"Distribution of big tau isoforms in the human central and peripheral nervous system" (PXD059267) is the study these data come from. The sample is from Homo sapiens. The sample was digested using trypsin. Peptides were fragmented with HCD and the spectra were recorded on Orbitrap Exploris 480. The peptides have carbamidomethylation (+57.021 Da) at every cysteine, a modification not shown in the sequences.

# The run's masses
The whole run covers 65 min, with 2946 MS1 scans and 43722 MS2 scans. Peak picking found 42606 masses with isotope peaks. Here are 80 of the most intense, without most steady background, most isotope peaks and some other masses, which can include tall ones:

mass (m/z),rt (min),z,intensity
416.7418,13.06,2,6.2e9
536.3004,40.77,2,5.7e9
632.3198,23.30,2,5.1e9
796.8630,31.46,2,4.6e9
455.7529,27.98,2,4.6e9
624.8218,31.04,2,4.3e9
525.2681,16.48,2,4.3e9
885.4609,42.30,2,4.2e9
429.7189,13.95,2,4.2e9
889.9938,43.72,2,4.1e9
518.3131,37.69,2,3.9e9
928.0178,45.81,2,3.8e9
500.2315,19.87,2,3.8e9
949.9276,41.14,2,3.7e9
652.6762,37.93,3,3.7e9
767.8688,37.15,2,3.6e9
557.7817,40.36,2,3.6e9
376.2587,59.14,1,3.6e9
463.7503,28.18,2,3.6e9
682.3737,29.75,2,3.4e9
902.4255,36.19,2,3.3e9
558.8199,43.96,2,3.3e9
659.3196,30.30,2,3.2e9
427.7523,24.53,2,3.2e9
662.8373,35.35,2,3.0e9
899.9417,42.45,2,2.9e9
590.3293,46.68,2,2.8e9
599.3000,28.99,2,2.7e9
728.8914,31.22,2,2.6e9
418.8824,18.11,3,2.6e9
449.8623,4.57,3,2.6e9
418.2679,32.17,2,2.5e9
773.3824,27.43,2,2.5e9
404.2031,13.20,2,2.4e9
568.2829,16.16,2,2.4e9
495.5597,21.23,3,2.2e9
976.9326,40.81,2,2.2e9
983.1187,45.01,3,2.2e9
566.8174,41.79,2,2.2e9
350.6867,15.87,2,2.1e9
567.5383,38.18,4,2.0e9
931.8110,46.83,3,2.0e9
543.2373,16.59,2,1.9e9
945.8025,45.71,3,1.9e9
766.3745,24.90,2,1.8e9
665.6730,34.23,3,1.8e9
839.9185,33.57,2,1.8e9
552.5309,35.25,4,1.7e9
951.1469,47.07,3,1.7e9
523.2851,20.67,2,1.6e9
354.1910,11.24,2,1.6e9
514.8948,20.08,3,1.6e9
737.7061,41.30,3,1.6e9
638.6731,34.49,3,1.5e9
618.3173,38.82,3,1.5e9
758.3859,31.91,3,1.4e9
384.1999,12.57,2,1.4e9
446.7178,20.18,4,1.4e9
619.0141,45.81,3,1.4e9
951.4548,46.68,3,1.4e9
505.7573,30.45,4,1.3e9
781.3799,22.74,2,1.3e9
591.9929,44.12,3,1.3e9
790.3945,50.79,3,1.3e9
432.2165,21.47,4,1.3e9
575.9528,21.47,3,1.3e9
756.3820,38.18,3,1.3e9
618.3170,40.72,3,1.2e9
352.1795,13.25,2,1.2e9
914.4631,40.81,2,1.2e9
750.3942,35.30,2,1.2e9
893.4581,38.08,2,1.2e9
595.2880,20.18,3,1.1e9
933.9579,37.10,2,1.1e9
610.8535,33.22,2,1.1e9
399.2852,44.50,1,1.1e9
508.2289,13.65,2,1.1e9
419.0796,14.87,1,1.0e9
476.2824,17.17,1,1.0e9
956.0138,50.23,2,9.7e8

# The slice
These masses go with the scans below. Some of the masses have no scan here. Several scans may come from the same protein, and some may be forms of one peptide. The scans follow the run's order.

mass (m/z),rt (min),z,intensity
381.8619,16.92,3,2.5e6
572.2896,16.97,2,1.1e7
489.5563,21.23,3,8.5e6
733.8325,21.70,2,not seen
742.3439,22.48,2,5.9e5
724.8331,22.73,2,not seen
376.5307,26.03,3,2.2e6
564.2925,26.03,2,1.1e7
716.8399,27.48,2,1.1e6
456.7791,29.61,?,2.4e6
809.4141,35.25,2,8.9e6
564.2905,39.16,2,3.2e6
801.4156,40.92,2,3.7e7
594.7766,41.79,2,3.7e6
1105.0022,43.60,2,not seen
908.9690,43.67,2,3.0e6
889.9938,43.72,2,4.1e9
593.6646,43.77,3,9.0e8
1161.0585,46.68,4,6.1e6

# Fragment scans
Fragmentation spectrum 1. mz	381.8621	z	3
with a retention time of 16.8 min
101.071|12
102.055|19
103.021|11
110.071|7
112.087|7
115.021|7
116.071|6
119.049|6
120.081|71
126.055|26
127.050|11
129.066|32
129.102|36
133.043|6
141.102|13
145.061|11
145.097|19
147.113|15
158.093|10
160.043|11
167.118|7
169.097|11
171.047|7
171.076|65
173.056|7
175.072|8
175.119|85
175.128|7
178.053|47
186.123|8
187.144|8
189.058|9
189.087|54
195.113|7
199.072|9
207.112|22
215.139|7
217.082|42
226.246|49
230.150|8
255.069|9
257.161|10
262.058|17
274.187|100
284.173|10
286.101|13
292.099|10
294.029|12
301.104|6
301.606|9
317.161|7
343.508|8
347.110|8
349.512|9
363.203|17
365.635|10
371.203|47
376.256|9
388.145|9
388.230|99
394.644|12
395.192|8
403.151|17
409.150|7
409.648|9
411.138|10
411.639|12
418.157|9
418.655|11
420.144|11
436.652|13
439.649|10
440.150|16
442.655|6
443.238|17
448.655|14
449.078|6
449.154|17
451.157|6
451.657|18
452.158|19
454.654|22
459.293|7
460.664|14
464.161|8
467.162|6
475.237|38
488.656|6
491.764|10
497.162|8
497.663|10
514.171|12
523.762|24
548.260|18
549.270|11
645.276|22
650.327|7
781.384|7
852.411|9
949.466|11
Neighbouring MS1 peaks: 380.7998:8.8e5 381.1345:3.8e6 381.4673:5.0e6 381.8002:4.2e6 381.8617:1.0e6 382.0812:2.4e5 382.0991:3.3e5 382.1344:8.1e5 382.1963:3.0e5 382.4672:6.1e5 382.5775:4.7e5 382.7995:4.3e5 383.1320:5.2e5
Leading candidate: PPPAEEM[Oxidation]TKK
Reliability: more likely than not
Interpreted peaks: immonium E (102.055); y1-H2O (129.102); y1 (147.113); a2 (167.118); b2 (195.113); y8(3+) (317.161); y9(3+) (349.512); b4 (363.203); y3 (376.256); y8-CH4SO(2+) (443.238); y4-CH4SO (459.293); y8(2+) (475.237); y9-CH4SO(2+) (491.764); y9(2+) (523.762); y6 (781.384); y7 (852.411); y8 (949.466)

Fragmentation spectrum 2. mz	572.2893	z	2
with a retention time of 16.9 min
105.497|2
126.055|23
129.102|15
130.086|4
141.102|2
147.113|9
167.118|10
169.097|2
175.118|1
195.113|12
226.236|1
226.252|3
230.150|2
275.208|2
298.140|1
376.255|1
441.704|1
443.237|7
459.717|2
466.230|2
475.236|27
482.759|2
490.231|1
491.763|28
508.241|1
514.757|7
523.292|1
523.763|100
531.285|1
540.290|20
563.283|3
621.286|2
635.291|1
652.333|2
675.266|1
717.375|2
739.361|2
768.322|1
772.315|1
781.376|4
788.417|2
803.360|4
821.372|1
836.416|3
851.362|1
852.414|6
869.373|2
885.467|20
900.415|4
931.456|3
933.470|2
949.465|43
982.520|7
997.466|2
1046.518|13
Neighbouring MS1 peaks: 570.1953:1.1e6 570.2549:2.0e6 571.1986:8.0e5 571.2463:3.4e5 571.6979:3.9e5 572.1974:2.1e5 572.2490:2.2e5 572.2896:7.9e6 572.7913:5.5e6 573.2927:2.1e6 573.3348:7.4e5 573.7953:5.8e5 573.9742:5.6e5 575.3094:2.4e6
Leading candidate: PPPAEEM[Oxidation]TKK
Reliability: almost certain
Interpreted peaks: y1-H2O (129.102); y1-NH3 (130.086); int PA-CO (141.102); y1 (147.113); a2 (167.118); int PA (169.097); b2 (195.113); int TK (230.150); y2 (275.208); int PAE (298.140); y3 (376.255); y8-CH4SO(2+) (443.237); y8-H2O(2+) (466.230); y8(2+) (475.236); b9-H2O(2+) (490.231); y9-CH4SO(2+) (491.763); y9-H2O(2+) (514.757); y4 (523.292); y9(2+) (523.763); parent-CH4SO(2+) (540.290); parent-H2O(2+) (563.283); b6 (621.286); y5 (652.333); int PAEEM[Oxidation]T (675.266); y6-CH4SO (717.375); b7 (768.322); y6 (781.376); y7-CH4SO (788.417); b8-H2O (851.362); y7 (852.414); b8 (869.373); y8-CH4SO (885.467); y8-H2O (931.456); b9-CH4SO (933.470); y8 (949.465); y9-CH4SO (982.520); b9 (997.466); y9 (1046.518)

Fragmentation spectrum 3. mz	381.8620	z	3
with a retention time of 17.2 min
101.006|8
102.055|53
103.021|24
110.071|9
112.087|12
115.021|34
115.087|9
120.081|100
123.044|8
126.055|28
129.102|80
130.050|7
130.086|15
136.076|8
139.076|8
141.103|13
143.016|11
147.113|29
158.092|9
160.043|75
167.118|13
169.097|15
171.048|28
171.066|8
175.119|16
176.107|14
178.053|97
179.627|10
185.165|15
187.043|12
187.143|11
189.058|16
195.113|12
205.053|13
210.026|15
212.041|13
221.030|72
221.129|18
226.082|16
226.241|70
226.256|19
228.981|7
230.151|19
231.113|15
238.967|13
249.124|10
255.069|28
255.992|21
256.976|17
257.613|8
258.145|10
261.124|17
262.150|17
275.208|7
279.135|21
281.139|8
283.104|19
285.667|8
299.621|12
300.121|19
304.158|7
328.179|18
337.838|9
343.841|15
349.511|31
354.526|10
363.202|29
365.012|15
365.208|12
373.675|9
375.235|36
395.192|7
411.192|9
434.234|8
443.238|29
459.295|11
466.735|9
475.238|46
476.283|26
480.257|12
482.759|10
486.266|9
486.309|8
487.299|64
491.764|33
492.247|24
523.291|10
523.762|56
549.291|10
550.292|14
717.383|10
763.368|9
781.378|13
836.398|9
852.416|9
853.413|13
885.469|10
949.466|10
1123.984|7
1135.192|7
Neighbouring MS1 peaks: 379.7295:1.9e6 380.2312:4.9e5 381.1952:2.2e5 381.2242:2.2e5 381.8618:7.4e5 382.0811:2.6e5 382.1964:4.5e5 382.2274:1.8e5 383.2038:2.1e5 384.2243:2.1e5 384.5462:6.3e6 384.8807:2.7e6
The same neutral mass as scan 2, in a different charge state and at about the same time. Recurring here: scan 2's y1, y2, y4, y6, y7, y8, y8(2+) and y9(2+).
Leading candidate: PPPAEEM[Oxidation]TKK
Reliability: almost certain
Interpreted peaks: immonium E (102.055); y1-H2O (129.102); y1-NH3 (130.086); y1 (147.113); a2 (167.118); y3-H2O(2+) (179.627); b2 (195.113); y4-CH4SO(2+) (230.151); y4(2+) (262.150); y2 (275.208); y9(3+) (349.511); b4 (363.202); y8-CH4SO(2+) (443.238); y4-CH4SO (459.295); y8(2+) (475.238); y9-CH4SO(2+) (491.764); b5 (492.247); y4 (523.291); y9(2+) (523.762); y6-CH4SO (717.383); y6-H2O (763.368); y6 (781.378); y7 (852.416); y8-CH4SO (885.469); y8 (949.466)

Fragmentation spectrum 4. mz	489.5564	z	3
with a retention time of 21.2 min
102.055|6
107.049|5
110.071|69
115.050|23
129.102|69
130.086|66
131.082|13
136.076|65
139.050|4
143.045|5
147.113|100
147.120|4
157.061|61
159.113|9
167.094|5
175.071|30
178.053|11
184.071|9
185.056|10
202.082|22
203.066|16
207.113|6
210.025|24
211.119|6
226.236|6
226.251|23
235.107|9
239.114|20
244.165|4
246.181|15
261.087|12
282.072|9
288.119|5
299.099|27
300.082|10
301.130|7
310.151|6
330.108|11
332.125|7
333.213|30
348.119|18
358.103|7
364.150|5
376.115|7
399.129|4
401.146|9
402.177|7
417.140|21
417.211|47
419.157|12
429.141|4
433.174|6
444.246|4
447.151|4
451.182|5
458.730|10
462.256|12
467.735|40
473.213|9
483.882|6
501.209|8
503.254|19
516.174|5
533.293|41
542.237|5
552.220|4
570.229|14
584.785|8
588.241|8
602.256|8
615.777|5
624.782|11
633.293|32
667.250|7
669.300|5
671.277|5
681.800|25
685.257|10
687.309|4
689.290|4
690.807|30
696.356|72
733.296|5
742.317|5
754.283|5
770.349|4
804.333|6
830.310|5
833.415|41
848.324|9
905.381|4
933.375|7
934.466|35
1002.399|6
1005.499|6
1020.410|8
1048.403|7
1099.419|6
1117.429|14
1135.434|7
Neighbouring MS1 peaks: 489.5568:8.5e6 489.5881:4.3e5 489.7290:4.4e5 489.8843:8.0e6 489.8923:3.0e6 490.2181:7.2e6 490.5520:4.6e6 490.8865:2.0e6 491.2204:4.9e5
Leading candidate: SNN[Ammonia-loss]YATHYAESVK
Reliability: highly likely
Interpreted peaks: immonium E (102.055); immonium H (110.071); y1-H2O (129.102); y1-NH3 (130.086); immonium Y (136.076); y1 (147.113); b2-H2O (184.071); b2-NH3 (185.056); b2 (202.082); int YA-CO (207.113); int TH-CO (211.119); int YA (235.107); int TH (239.114); y2 (246.181); int N[Ammonia-loss]Y (261.087); b3-NH3 (282.072); int AES (288.119); b3 (299.099); int HY (301.130); int ATH (310.151); int N[Ammonia-loss]YA (332.125); y3 (333.213); int YAE (364.150); int THY (402.177); y7(2+) (417.211); int N[Ammonia-loss]YAT (433.174); y4-H2O (444.246); int YAES (451.182); y8-H2O(2+) (458.730); y4 (462.256); y8(2+) (467.735); int YATH (473.213); parent-NH3(3+) (483.882); int HYAE (501.209); y9(2+) (503.254); b5-NH3 (516.174); y5 (533.293); y10(2+) (584.785); y11-NH3(2+) (624.782); y11(2+) (633.293); y12-NH3(2+) (681.800); y6 (696.356); b7-NH3 (754.283); y7 (833.415); y8 (934.466); y9 (1005.499); b10-NH3 (1117.429)

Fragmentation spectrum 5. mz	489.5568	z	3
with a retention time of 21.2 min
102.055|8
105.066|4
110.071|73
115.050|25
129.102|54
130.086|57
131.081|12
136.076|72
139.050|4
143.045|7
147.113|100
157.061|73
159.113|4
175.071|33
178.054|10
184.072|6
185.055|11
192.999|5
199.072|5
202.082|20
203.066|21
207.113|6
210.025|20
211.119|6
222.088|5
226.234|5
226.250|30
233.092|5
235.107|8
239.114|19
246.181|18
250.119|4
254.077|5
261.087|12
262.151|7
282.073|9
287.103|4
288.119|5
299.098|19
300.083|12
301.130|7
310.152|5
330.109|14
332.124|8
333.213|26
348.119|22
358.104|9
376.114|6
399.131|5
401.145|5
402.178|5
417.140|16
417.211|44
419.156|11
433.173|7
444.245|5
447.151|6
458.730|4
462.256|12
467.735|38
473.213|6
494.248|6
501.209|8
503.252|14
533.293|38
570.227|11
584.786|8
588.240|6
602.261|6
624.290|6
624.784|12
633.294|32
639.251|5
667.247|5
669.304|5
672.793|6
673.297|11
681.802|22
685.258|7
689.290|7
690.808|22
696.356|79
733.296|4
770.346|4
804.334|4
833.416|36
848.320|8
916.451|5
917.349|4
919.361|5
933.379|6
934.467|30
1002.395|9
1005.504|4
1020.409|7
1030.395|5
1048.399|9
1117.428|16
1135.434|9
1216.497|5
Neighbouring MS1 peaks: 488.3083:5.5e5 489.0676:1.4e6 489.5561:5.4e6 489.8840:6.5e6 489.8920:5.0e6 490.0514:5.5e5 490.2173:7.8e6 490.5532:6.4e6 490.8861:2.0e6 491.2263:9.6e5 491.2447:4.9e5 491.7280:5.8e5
Same precursor as scan 4 and at about the same time. Recurring here: that scan's y7, y7(2+), y8, y8(2+), y9, y9(2+), y10(2+) and y11(2+).
Leading candidate: SNN[Ammonia-loss]YATHYAESVK
Reliability: highly likely
Interpreted peaks: immonium E (102.055); immonium H (110.071); y1-H2O (129.102); y1-NH3 (130.086); immonium Y (136.076); y1 (147.113); b2-H2O (184.072); b2-NH3 (185.055); b2 (202.082); int YA-CO (207.113); int TH-CO (211.119); int N[Ammonia-loss]Y-CO (233.092); int YA (235.107); int TH (239.114); y2 (246.181); int N[Ammonia-loss]Y (261.087); b3-NH3 (282.073); int AES (288.119); b3 (299.098); int HY (301.130); int ATH (310.152); int N[Ammonia-loss]YA (332.124); y3 (333.213); int THY (402.178); y7(2+) (417.211); int N[Ammonia-loss]YAT (433.173); y4-H2O (444.245); y8-H2O(2+) (458.730); y4 (462.256); y8(2+) (467.735); int YATH (473.213); y9-H2O(2+) (494.248); int HYAE (501.209); y9(2+) (503.252); y5 (533.293); y10(2+) (584.786); y11-H2O(2+) (624.290); y11-NH3(2+) (624.784); y11(2+) (633.294); y12-NH3(2+) (681.802); y6 (696.356); y7 (833.416); y8-H2O (916.451); b8-NH3 (917.349); y8 (934.467); y9 (1005.504); b10-NH3 (1117.428)

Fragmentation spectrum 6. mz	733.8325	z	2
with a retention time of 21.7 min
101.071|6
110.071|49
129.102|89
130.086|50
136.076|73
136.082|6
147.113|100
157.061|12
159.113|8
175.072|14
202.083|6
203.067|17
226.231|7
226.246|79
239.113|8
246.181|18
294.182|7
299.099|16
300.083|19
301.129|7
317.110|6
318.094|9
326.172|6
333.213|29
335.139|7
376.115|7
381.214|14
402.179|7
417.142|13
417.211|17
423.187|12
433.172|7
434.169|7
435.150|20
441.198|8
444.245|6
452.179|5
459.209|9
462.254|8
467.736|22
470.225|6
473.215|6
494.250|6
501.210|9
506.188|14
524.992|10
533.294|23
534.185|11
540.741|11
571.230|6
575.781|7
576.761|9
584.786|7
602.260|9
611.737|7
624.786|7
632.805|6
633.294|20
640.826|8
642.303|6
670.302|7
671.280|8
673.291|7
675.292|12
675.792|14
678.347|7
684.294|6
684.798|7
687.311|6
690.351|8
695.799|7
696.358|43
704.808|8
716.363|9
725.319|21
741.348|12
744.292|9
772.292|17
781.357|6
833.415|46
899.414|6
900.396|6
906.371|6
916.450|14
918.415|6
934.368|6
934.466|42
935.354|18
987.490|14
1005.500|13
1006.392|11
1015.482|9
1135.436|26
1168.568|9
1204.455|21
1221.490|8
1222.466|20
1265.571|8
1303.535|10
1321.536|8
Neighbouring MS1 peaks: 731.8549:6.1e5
The same neutral mass as scan 5, at another charge and at about the same time. Shared peaks include scan 5's y6, y7, y7(2+), y8, y8(2+), y9, y10(2+) and y11(2+).
Leading candidate: SNN[Ammonia-loss]YATHYAESVK
Reliability: highly likely
Interpreted peaks: immonium H (110.071); y1-H2O (129.102); y1-NH3 (130.086); immonium Y (136.076); y1 (147.113); b2 (202.083); int TH (239.113); y2 (246.181); b3 (299.099); int HY (301.129); y3 (333.213); int THY (402.179); y7(2+) (417.211); int N[Ammonia-loss]YAT (433.172); y4-H2O (444.245); y4 (462.254); y8(2+) (467.736); int YATH (473.215); y9-H2O(2+) (494.250); int HYAE (501.210); y5 (533.294); y10-H2O(2+) (575.781); y10(2+) (584.786); y11-NH3(2+) (624.786); y11(2+) (633.294); y6-H2O (678.347); y6 (696.358); parent-NH3(2+) (725.319); y7 (833.415); a8 (906.371); y8-H2O (916.450); b8 (934.368); y8 (934.466); y9-H2O (987.490); y9 (1005.500); y10 (1168.568); b11-NH3 (1204.455); b11 (1221.490); y11 (1265.571); b12-NH3 (1303.535)

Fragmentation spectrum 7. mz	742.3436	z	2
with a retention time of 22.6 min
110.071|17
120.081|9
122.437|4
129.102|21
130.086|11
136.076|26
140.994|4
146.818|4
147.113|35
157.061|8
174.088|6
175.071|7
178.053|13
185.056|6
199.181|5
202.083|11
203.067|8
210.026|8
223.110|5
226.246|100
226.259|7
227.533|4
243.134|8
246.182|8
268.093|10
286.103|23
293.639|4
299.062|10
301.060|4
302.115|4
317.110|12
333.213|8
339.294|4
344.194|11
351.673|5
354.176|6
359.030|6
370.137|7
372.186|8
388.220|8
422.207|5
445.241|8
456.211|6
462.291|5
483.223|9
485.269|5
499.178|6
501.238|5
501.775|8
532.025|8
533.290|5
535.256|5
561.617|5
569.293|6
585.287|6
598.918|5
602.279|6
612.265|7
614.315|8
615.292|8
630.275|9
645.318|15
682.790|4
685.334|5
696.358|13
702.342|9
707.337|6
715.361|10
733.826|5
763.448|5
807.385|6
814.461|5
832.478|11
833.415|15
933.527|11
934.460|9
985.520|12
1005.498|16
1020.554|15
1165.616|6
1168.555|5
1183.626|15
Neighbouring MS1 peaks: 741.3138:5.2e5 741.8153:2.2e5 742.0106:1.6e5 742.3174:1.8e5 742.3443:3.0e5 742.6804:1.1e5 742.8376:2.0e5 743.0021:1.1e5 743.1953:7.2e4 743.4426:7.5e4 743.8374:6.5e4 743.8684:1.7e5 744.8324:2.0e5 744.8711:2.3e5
Relative to scan 6, the neutral mass is about 17.02 Da heavier. Recurring here: scan 6's y2, y3, y5, y6, y7, y8, y9 and y10.
Leading candidate: SNNYATHYAESVK
Reliability: almost certain
Interpreted peaks: immonium H (110.071); y1-H2O (129.102); y1-NH3 (130.086); immonium Y (136.076); y1 (147.113); a2 (174.088); b2-NH3 (185.056); b2 (202.083); y2 (246.182); y3 (333.213); y5 (533.290); y6 (696.358); parent-NH3(2+) (733.826); y7 (833.415); y8 (934.460); y9 (1005.498); y10 (1168.555)

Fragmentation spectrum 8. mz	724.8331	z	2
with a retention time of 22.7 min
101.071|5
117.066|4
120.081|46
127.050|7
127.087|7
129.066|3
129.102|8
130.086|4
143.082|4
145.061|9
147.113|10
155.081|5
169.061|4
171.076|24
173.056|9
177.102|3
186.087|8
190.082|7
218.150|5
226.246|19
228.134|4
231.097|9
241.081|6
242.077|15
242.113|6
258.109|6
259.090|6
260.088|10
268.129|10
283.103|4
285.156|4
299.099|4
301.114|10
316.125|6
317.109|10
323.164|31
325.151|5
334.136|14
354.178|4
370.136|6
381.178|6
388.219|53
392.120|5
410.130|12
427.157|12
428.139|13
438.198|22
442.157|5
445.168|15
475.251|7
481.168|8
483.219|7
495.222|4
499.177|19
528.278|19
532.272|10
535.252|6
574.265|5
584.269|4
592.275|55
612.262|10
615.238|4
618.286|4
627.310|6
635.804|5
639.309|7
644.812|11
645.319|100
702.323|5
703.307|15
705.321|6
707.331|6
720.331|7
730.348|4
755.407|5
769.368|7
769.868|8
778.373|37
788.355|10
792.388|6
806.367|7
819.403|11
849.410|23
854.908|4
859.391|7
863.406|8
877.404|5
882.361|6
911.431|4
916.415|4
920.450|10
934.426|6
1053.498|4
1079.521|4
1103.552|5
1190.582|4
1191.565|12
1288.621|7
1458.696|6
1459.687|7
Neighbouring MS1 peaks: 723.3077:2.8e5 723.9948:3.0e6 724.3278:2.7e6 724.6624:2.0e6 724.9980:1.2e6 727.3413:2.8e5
Leading candidate: EESGGGLVQPGGSM[Oxidation]K
Reliability: highly likely
Interpreted peaks: immonium Q (101.071); y1-H2O (129.102); y1-NH3 (130.086); y1 (147.113); a2 (231.097); b2-H2O (241.081); b2 (259.090); y3 (381.178); y4 (438.198); b5-H2O (442.157); y5 (495.222); b6-H2O (499.177); y6-CH4SO (528.278); y6-H2O (574.265); y6 (592.275); b7-H2O (612.262); y7-H2O (702.323); y7-NH3 (703.307); y7 (720.331); y8-CH4SO (755.407); y8 (819.403); y12 (1103.552); y13 (1190.582)

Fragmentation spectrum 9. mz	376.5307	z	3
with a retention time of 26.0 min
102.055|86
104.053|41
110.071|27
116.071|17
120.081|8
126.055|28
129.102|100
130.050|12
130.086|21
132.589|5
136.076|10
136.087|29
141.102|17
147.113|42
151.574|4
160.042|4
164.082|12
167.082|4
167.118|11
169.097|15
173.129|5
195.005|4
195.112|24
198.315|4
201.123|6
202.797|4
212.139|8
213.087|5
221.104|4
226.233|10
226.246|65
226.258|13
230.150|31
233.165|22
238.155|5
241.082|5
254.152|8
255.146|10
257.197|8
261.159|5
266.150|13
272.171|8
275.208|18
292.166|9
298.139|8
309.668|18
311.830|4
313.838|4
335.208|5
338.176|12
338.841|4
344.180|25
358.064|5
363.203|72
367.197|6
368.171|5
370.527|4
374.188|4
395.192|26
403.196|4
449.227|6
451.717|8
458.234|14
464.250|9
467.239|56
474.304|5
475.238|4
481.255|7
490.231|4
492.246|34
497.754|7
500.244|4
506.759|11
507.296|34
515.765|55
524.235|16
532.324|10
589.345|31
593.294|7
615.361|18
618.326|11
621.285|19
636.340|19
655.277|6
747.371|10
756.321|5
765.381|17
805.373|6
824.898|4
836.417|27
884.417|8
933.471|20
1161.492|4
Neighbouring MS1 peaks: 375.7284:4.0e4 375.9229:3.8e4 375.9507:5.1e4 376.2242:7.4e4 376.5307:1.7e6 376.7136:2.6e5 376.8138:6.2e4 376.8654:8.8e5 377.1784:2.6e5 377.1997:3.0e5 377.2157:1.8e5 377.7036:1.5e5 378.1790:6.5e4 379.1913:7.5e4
Against scan 2, this peptide measures about 15.99 Da lighter. Shared peaks include that scan's b2, b6, y1 and y2. Moved by the same mass: scan 2's y4 to 507.296, y5 to 636.340, y6 to 765.381, y7 to 836.417, y8 to 933.471.
Leading candidate: PPPAEEMTKK
Reliability: almost certain
Interpreted peaks: immonium E (102.055); immonium M (104.053); y1-H2O (129.102); y1-NH3 (130.086); int PA-CO (141.102); y1 (147.113); a2 (167.118); int PA (169.097); b2 (195.112); int TK-H2O (212.139); int TK (230.150); y4(2+) (254.152); y2-H2O (257.197); int PPA (266.150); y2 (275.208); b3 (292.166); int PAE (298.139); y5-H2O(2+) (309.668); y8(3+) (311.830); a4 (335.208); y9(3+) (344.180); b4 (363.203); parent-H2O(3+) (370.527); y6-H2O(2+) (374.188); int PPAE (395.192); y8-H2O(2+) (458.234); a5 (464.250); y8(2+) (467.239); int EMTK (490.231); b5 (492.246); y9-H2O(2+) (506.759); y4 (507.296); y9(2+) (515.765); int PPAEE (524.235); a6 (593.294); y5-H2O (618.326); b6 (621.285); y5 (636.340); int PPAEEM (655.277); y6-H2O (747.371); y6 (765.381); y7 (836.417); y8 (933.471)

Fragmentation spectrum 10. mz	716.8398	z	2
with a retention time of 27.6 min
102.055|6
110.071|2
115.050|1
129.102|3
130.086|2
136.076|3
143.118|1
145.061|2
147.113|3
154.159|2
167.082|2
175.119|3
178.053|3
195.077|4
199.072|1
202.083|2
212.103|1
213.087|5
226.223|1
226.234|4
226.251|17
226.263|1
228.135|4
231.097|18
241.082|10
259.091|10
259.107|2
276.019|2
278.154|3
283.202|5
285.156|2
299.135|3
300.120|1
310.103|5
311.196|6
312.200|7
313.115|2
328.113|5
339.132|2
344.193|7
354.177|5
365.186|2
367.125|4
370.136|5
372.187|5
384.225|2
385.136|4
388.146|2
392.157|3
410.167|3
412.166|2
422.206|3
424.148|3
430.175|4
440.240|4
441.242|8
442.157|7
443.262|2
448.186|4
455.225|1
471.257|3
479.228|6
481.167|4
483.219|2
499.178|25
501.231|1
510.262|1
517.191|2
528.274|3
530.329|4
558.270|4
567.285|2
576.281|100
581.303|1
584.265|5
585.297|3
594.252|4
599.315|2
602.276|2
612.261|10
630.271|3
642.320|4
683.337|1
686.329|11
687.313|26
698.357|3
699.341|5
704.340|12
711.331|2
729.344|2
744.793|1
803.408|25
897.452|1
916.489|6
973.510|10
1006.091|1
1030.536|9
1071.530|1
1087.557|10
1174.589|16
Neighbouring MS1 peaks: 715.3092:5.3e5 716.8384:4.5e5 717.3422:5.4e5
Relative to scan 8, the neutral mass is about 15.99 Da lighter. The peaks in common include that scan's b2 and y1. Shifted by that mass: scan 8's y3 to 365.186, y4 to 422.206, y5 to 479.228, y6 to 576.281, y7 to 704.340.
Leading candidate: EESGGGLVQPGGSMK
Reliability: almost certain
Interpreted peaks: a1 (102.055); int GG (115.050); y1-H2O (129.102); y1-NH3 (130.086); int SG (145.061); y1 (147.113); int SGG (202.083); int PGG (212.103); int VQ (228.135); a2 (231.097); b2-H2O (241.082); b2 (259.091); y2 (278.154); int GGGL (285.156); int PGGS (299.135); b3-H2O (328.113); y3 (365.186); b4-H2O (385.136); y4 (422.206); int PGGSM (430.175); b5-H2O (442.157); y5 (479.228); b6-H2O (499.178); b6 (517.191); y6-H2O (558.270); y6 (576.281); a7 (602.276); b7-H2O (612.261); b7 (630.271); y7-H2O (686.329); y7-NH3 (687.313); y7 (704.340); b8-H2O (711.331); b8 (729.344); y8 (803.408); y9 (916.489); y10 (973.510); y11 (1030.536); y12 (1087.557); y13 (1174.589)

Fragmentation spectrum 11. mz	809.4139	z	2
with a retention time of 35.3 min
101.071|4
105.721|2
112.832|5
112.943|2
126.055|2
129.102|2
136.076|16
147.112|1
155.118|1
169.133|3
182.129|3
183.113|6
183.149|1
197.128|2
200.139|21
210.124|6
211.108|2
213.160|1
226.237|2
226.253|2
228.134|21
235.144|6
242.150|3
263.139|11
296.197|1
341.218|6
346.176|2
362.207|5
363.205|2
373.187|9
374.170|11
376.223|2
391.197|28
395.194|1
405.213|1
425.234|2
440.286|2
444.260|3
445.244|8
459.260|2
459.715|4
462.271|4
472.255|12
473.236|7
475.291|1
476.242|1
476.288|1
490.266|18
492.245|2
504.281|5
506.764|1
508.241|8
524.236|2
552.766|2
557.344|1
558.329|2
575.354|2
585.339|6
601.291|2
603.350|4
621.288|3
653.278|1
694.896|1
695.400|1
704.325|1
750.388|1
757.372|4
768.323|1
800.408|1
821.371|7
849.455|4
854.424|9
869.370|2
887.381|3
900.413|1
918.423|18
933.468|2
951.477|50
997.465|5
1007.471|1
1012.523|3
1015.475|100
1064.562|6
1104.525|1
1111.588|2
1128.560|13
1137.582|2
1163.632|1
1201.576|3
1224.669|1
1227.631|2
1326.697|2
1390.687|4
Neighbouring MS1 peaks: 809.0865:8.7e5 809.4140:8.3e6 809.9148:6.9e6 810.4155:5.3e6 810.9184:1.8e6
Leading candidate: QVYVLPPPAEEM[Oxidation]TK
Reliability: almost certain
Interpreted peaks: a1 (101.071); y1-H2O (129.102); immonium Y (136.076); y1 (147.112); a2 (200.139); b2-H2O (210.124); b2-NH3 (211.108); int VL (213.160); b2 (228.134); int VY-CO (235.144); int VY (263.139); int VYV (362.207); a3 (363.205); b3-H2O (373.187); b3-NH3 (374.170); int YVL (376.223); b3 (391.197); y3 (395.194); y8(2+) (459.715); a4 (462.271); b4-H2O (472.255); b4-NH3 (473.236); int VYVL (475.291); y9-CH4SO(2+) (476.242); b4 (490.266); int PPPAE (492.245); y9(2+) (508.241); y4 (524.236); a5 (575.354); b5-H2O (585.339); b5 (603.350); int PPPAEE (621.288); y5 (653.278); y7-CH4SO (757.372); parent-H2O(2+) (800.408); y7 (821.371); y8-CH4SO (854.424); y8-H2O (900.413); y8 (918.423); y9-CH4SO (951.477); y9-H2O (997.465); y9 (1015.475); y10-CH4SO (1064.562); y10 (1128.560); y11-CH4SO (1163.632); y11 (1227.631); y12-CH4SO (1326.697); y12 (1390.687)

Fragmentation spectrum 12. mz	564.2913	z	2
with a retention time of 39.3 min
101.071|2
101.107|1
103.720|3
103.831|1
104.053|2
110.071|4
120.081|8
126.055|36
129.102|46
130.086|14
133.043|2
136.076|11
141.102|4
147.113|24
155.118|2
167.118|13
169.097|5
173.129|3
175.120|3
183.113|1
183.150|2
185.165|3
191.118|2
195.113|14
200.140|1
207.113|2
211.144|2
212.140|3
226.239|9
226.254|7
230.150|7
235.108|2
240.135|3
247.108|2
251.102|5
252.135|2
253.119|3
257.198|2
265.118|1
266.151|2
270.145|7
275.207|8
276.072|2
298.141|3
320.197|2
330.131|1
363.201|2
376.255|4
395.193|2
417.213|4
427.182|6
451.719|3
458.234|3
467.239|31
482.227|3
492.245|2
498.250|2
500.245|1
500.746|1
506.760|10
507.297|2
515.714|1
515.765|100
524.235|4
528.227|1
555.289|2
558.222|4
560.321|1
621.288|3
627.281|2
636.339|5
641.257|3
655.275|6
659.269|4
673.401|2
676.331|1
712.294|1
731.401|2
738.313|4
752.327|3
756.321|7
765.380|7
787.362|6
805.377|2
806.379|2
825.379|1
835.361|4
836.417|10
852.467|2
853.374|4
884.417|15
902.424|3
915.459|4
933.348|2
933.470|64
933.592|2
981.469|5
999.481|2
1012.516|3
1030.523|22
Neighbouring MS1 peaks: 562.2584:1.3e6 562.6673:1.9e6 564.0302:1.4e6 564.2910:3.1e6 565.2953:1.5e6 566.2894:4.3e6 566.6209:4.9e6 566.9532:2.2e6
Same neutral mass as scan 9, in a different charge state, but 13 min later. The peaks in common include scan 9's y2, y4, y5, y6, y7, y8, y8(2+) and y9(2+).
Leading candidate: PPPAEEMTKK
Reliability: almost certain
Interpreted peaks: immonium K (101.107); immonium M (104.053); y1-H2O (129.102); y1-NH3 (130.086); int PA-CO (141.102); y1 (147.113); a2 (167.118); int PA (169.097); b2 (195.113); int TK-H2O (212.140); int TK (230.150); y2-H2O (257.198); int PPA (266.151); y2 (275.207); int PAE (298.141); int AEE (330.131); b4 (363.201); y3 (376.255); int PPAE (395.193); int PAEE (427.182); y8-H2O(2+) (458.234); y8(2+) (467.239); b5 (492.245); y9-H2O(2+) (506.760); y4 (507.297); y9(2+) (515.765); int PPAEE (524.235); parent-H2O(2+) (555.289); int PAEEM (558.222); b6 (621.288); y5 (636.339); int PPAEEM (655.275); int PAEEMT (659.269); b7 (752.327); y6 (765.380); a8 (825.379); b8-H2O (835.361); y7 (836.417); b8 (853.374); y8-H2O (915.459); y8 (933.470); b9 (981.469); y9-H2O (1012.516); y9 (1030.523)

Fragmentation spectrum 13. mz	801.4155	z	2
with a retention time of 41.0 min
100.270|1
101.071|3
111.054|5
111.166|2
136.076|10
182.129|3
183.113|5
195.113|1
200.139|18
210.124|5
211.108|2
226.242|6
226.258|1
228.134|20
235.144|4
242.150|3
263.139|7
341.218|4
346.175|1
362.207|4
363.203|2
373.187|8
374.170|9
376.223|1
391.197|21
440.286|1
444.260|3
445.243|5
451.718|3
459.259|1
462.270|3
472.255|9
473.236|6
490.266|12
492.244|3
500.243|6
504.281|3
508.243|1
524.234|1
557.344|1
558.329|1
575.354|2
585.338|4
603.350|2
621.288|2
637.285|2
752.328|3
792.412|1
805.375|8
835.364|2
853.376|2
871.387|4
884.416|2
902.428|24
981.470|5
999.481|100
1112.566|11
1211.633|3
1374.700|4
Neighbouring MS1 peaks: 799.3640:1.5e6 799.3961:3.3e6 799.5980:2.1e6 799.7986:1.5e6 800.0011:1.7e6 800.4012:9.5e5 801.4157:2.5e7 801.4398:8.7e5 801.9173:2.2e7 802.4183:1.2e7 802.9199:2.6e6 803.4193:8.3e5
Against scan 11, the neutral mass is about 16.00 Da lighter. The peaks in common include that scan's b2, b3, b4 and b5. Moved by the same mass, divided by the ion's charge: scan 11's y4 to 508.243, y5 to 637.285, y7 to 805.375, y8 to 902.428, y8(2+) to 451.718.
Leading candidate: QVYVLPPPAEEMTK
Reliability: almost certain
Interpreted peaks: a1 (101.071); immonium Y (136.076); int PP (195.113); a2 (200.139); b2-H2O (210.124); b2-NH3 (211.108); b2 (228.134); int VY-CO (235.144); int VY (263.139); int VYV (362.207); a3 (363.203); b3-H2O (373.187); b3-NH3 (374.170); int YVL (376.223); b3 (391.197); y8(2+) (451.718); a4 (462.270); b4-H2O (472.255); b4-NH3 (473.236); b4 (490.266); int PPPAE (492.244); y9(2+) (500.243); y4 (508.243); int PPAEE (524.234); a5 (575.354); b5-H2O (585.338); b5 (603.350); int PPPAEE (621.288); y5 (637.285); parent-H2O(2+) (792.412); y7 (805.375); y8-H2O (884.416); y8 (902.428); y9-H2O (981.470); y9 (999.481); y10 (1112.566); y11 (1211.633); y12 (1374.700)

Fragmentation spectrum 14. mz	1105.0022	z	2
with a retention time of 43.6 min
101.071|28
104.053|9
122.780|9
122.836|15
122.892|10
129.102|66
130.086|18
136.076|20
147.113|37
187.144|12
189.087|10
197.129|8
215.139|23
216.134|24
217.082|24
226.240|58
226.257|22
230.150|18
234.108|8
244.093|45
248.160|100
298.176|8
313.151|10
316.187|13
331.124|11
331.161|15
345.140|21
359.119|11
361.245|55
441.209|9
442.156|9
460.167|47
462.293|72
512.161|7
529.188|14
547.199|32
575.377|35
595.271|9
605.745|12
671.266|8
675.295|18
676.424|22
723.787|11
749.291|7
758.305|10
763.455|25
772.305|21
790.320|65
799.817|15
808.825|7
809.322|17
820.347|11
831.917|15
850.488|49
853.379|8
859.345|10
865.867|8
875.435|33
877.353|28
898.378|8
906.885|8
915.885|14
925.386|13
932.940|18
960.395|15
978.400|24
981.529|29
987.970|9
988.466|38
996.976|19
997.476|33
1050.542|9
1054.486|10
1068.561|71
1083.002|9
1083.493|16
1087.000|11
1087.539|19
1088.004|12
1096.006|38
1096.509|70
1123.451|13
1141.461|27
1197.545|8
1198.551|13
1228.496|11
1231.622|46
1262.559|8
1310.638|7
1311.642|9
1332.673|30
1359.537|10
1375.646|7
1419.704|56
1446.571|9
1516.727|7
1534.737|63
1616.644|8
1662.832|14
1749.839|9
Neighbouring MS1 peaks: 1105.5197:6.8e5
Leading candidate: TDQDSKDSTYSMSSTLTLTK
Reliability: highly likely
Interpreted peaks: immonium Q (101.071); immonium M (104.053); y1-H2O (129.102); y1-NH3 (130.086); immonium Y (136.076); y1 (147.113); int TL-CO (187.144); a2 (189.087); int TL-H2O (197.129); int TL (215.139); int SK (216.134); b2 (217.082); y2-H2O (230.150); int DQ (244.093); y2 (248.160); int TLT-H2O (298.176); int DSK-H2O (313.151); int TLT (316.187); int QDS (331.124); int DSK (331.161); b3 (345.140); int DQD (359.119); y3 (361.245); b4-H2O (442.156); b4 (460.167); y4 (462.293); b5-H2O (529.188); b5 (547.199); y5 (575.377); b11-H2O(2+) (605.745); b12-H2O(2+) (671.266); b6 (675.295); y6 (676.424); b13(2+) (723.787); b14-H2O(2+) (758.305); y7 (763.455); b7-H2O (772.305); b7 (790.320); b15-H2O(2+) (808.825); b15-NH3(2+) (809.322); y15(2+) (831.917); y8 (850.488); b8-H2O (859.345); y16(2+) (875.435); b8 (877.353); b17-H2O(2+) (915.885); y17(2+) (932.940); b9-H2O (960.395); b9 (978.400); y9 (981.529); y18-H2O(2+) (987.970); y18-NH3(2+) (988.466); y18(2+) (996.976); y18(2+) isotope (997.476); y10-H2O (1050.542); y19(2+) (1054.486); y10 (1068.561); parent-H2O(2+) (1096.006); parent-NH3(2+) (1096.509); b10-H2O (1123.451); b10 (1141.461); b11 (1228.496); y11 (1231.622); y12 (1332.673); b12 (1359.537); y13 (1419.704); b13 (1446.571); y14-H2O (1516.727); y14 (1534.737); b15-H2O (1616.644); y15 (1662.832)

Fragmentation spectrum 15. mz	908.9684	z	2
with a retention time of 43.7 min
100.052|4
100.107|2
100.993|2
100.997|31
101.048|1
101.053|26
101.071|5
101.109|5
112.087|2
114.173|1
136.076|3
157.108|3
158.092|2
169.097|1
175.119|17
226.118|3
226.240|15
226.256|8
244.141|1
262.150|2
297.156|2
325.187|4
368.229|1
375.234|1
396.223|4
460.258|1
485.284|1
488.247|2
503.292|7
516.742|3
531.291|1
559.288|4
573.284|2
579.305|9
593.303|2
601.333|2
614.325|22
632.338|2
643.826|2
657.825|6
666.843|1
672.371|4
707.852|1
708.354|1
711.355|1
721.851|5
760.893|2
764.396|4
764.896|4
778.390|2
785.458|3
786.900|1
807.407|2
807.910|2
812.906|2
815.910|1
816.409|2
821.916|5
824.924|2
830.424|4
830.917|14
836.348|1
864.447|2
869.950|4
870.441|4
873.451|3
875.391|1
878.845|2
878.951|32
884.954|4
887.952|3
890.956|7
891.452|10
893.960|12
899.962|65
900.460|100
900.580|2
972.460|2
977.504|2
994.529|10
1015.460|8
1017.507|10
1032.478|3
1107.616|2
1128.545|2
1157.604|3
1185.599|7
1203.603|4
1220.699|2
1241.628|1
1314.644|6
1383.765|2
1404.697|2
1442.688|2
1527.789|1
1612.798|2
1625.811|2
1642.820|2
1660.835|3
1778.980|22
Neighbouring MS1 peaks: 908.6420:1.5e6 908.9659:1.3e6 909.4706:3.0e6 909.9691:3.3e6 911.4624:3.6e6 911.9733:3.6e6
Leading candidate: none found

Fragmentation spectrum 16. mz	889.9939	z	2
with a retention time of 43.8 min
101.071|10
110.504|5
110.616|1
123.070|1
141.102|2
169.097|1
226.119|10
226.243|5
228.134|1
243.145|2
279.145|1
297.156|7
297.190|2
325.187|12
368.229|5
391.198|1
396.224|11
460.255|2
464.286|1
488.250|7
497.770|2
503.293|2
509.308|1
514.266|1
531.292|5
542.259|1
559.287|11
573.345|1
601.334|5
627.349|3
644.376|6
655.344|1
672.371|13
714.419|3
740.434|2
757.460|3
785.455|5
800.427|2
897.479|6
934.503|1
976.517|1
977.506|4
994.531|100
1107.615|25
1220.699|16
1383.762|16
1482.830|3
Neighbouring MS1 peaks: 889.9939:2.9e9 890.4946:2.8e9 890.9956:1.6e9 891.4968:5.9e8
Leading candidate: APQVYILPPPAEQLSR
Reliability: almost certain
Interpreted peaks: immonium Q (101.071); a2 (141.102); b2 (169.097); int PQ (226.119); int QV (228.134); b3-H2O (279.145); b3 (297.156); int PQV (325.187); a4 (368.229); int QVY (391.198); b4 (396.224); int PQVY (488.250); y9(2+) (497.770); y4 (503.293); a5 (531.292); b5-NH3 (542.259); b5 (559.287); int PQVYI (601.334); a6 (644.376); b6-NH3 (655.344); b6 (672.371); int PQVYIL (714.419); a7 (757.460); b7 (785.455); y7 (800.427); y8 (897.479); y9-H2O (976.517); y9-NH3 (977.506); y9 (994.531); y10 (1107.615); y11 (1220.699); y12 (1383.762); y13 (1482.830)

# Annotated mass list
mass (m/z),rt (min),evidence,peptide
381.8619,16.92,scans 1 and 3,PPPAEEM[Oxidation]TKK
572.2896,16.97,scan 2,PPPAEEM[Oxidation]TKK
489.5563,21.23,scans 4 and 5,SNN[Ammonia-loss]YATHYAESVK
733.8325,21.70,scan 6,SNN[Ammonia-loss]YATHYAESVK
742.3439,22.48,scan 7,SNNYATHYAESVK
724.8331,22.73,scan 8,EESGGGLVQPGGSM[Oxidation]K
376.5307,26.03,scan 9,PPPAEEMTKK
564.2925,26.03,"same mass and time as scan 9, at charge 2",PPPAEEMTKK
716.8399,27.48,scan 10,EESGGGLVQPGGSMK
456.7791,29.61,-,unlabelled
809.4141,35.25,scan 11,QVYVLPPPAEEM[Oxidation]TK
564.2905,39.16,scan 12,PPPAEEMTKK
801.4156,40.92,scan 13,QVYVLPPPAEEMTK
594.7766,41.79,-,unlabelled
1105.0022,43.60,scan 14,TDQDSKDSTYSMSSTLTLTK
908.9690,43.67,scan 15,unlabelled
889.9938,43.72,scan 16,APQVYILPPPAEQLSR
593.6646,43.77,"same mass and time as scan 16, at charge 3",APQVYILPPPAEQLSR
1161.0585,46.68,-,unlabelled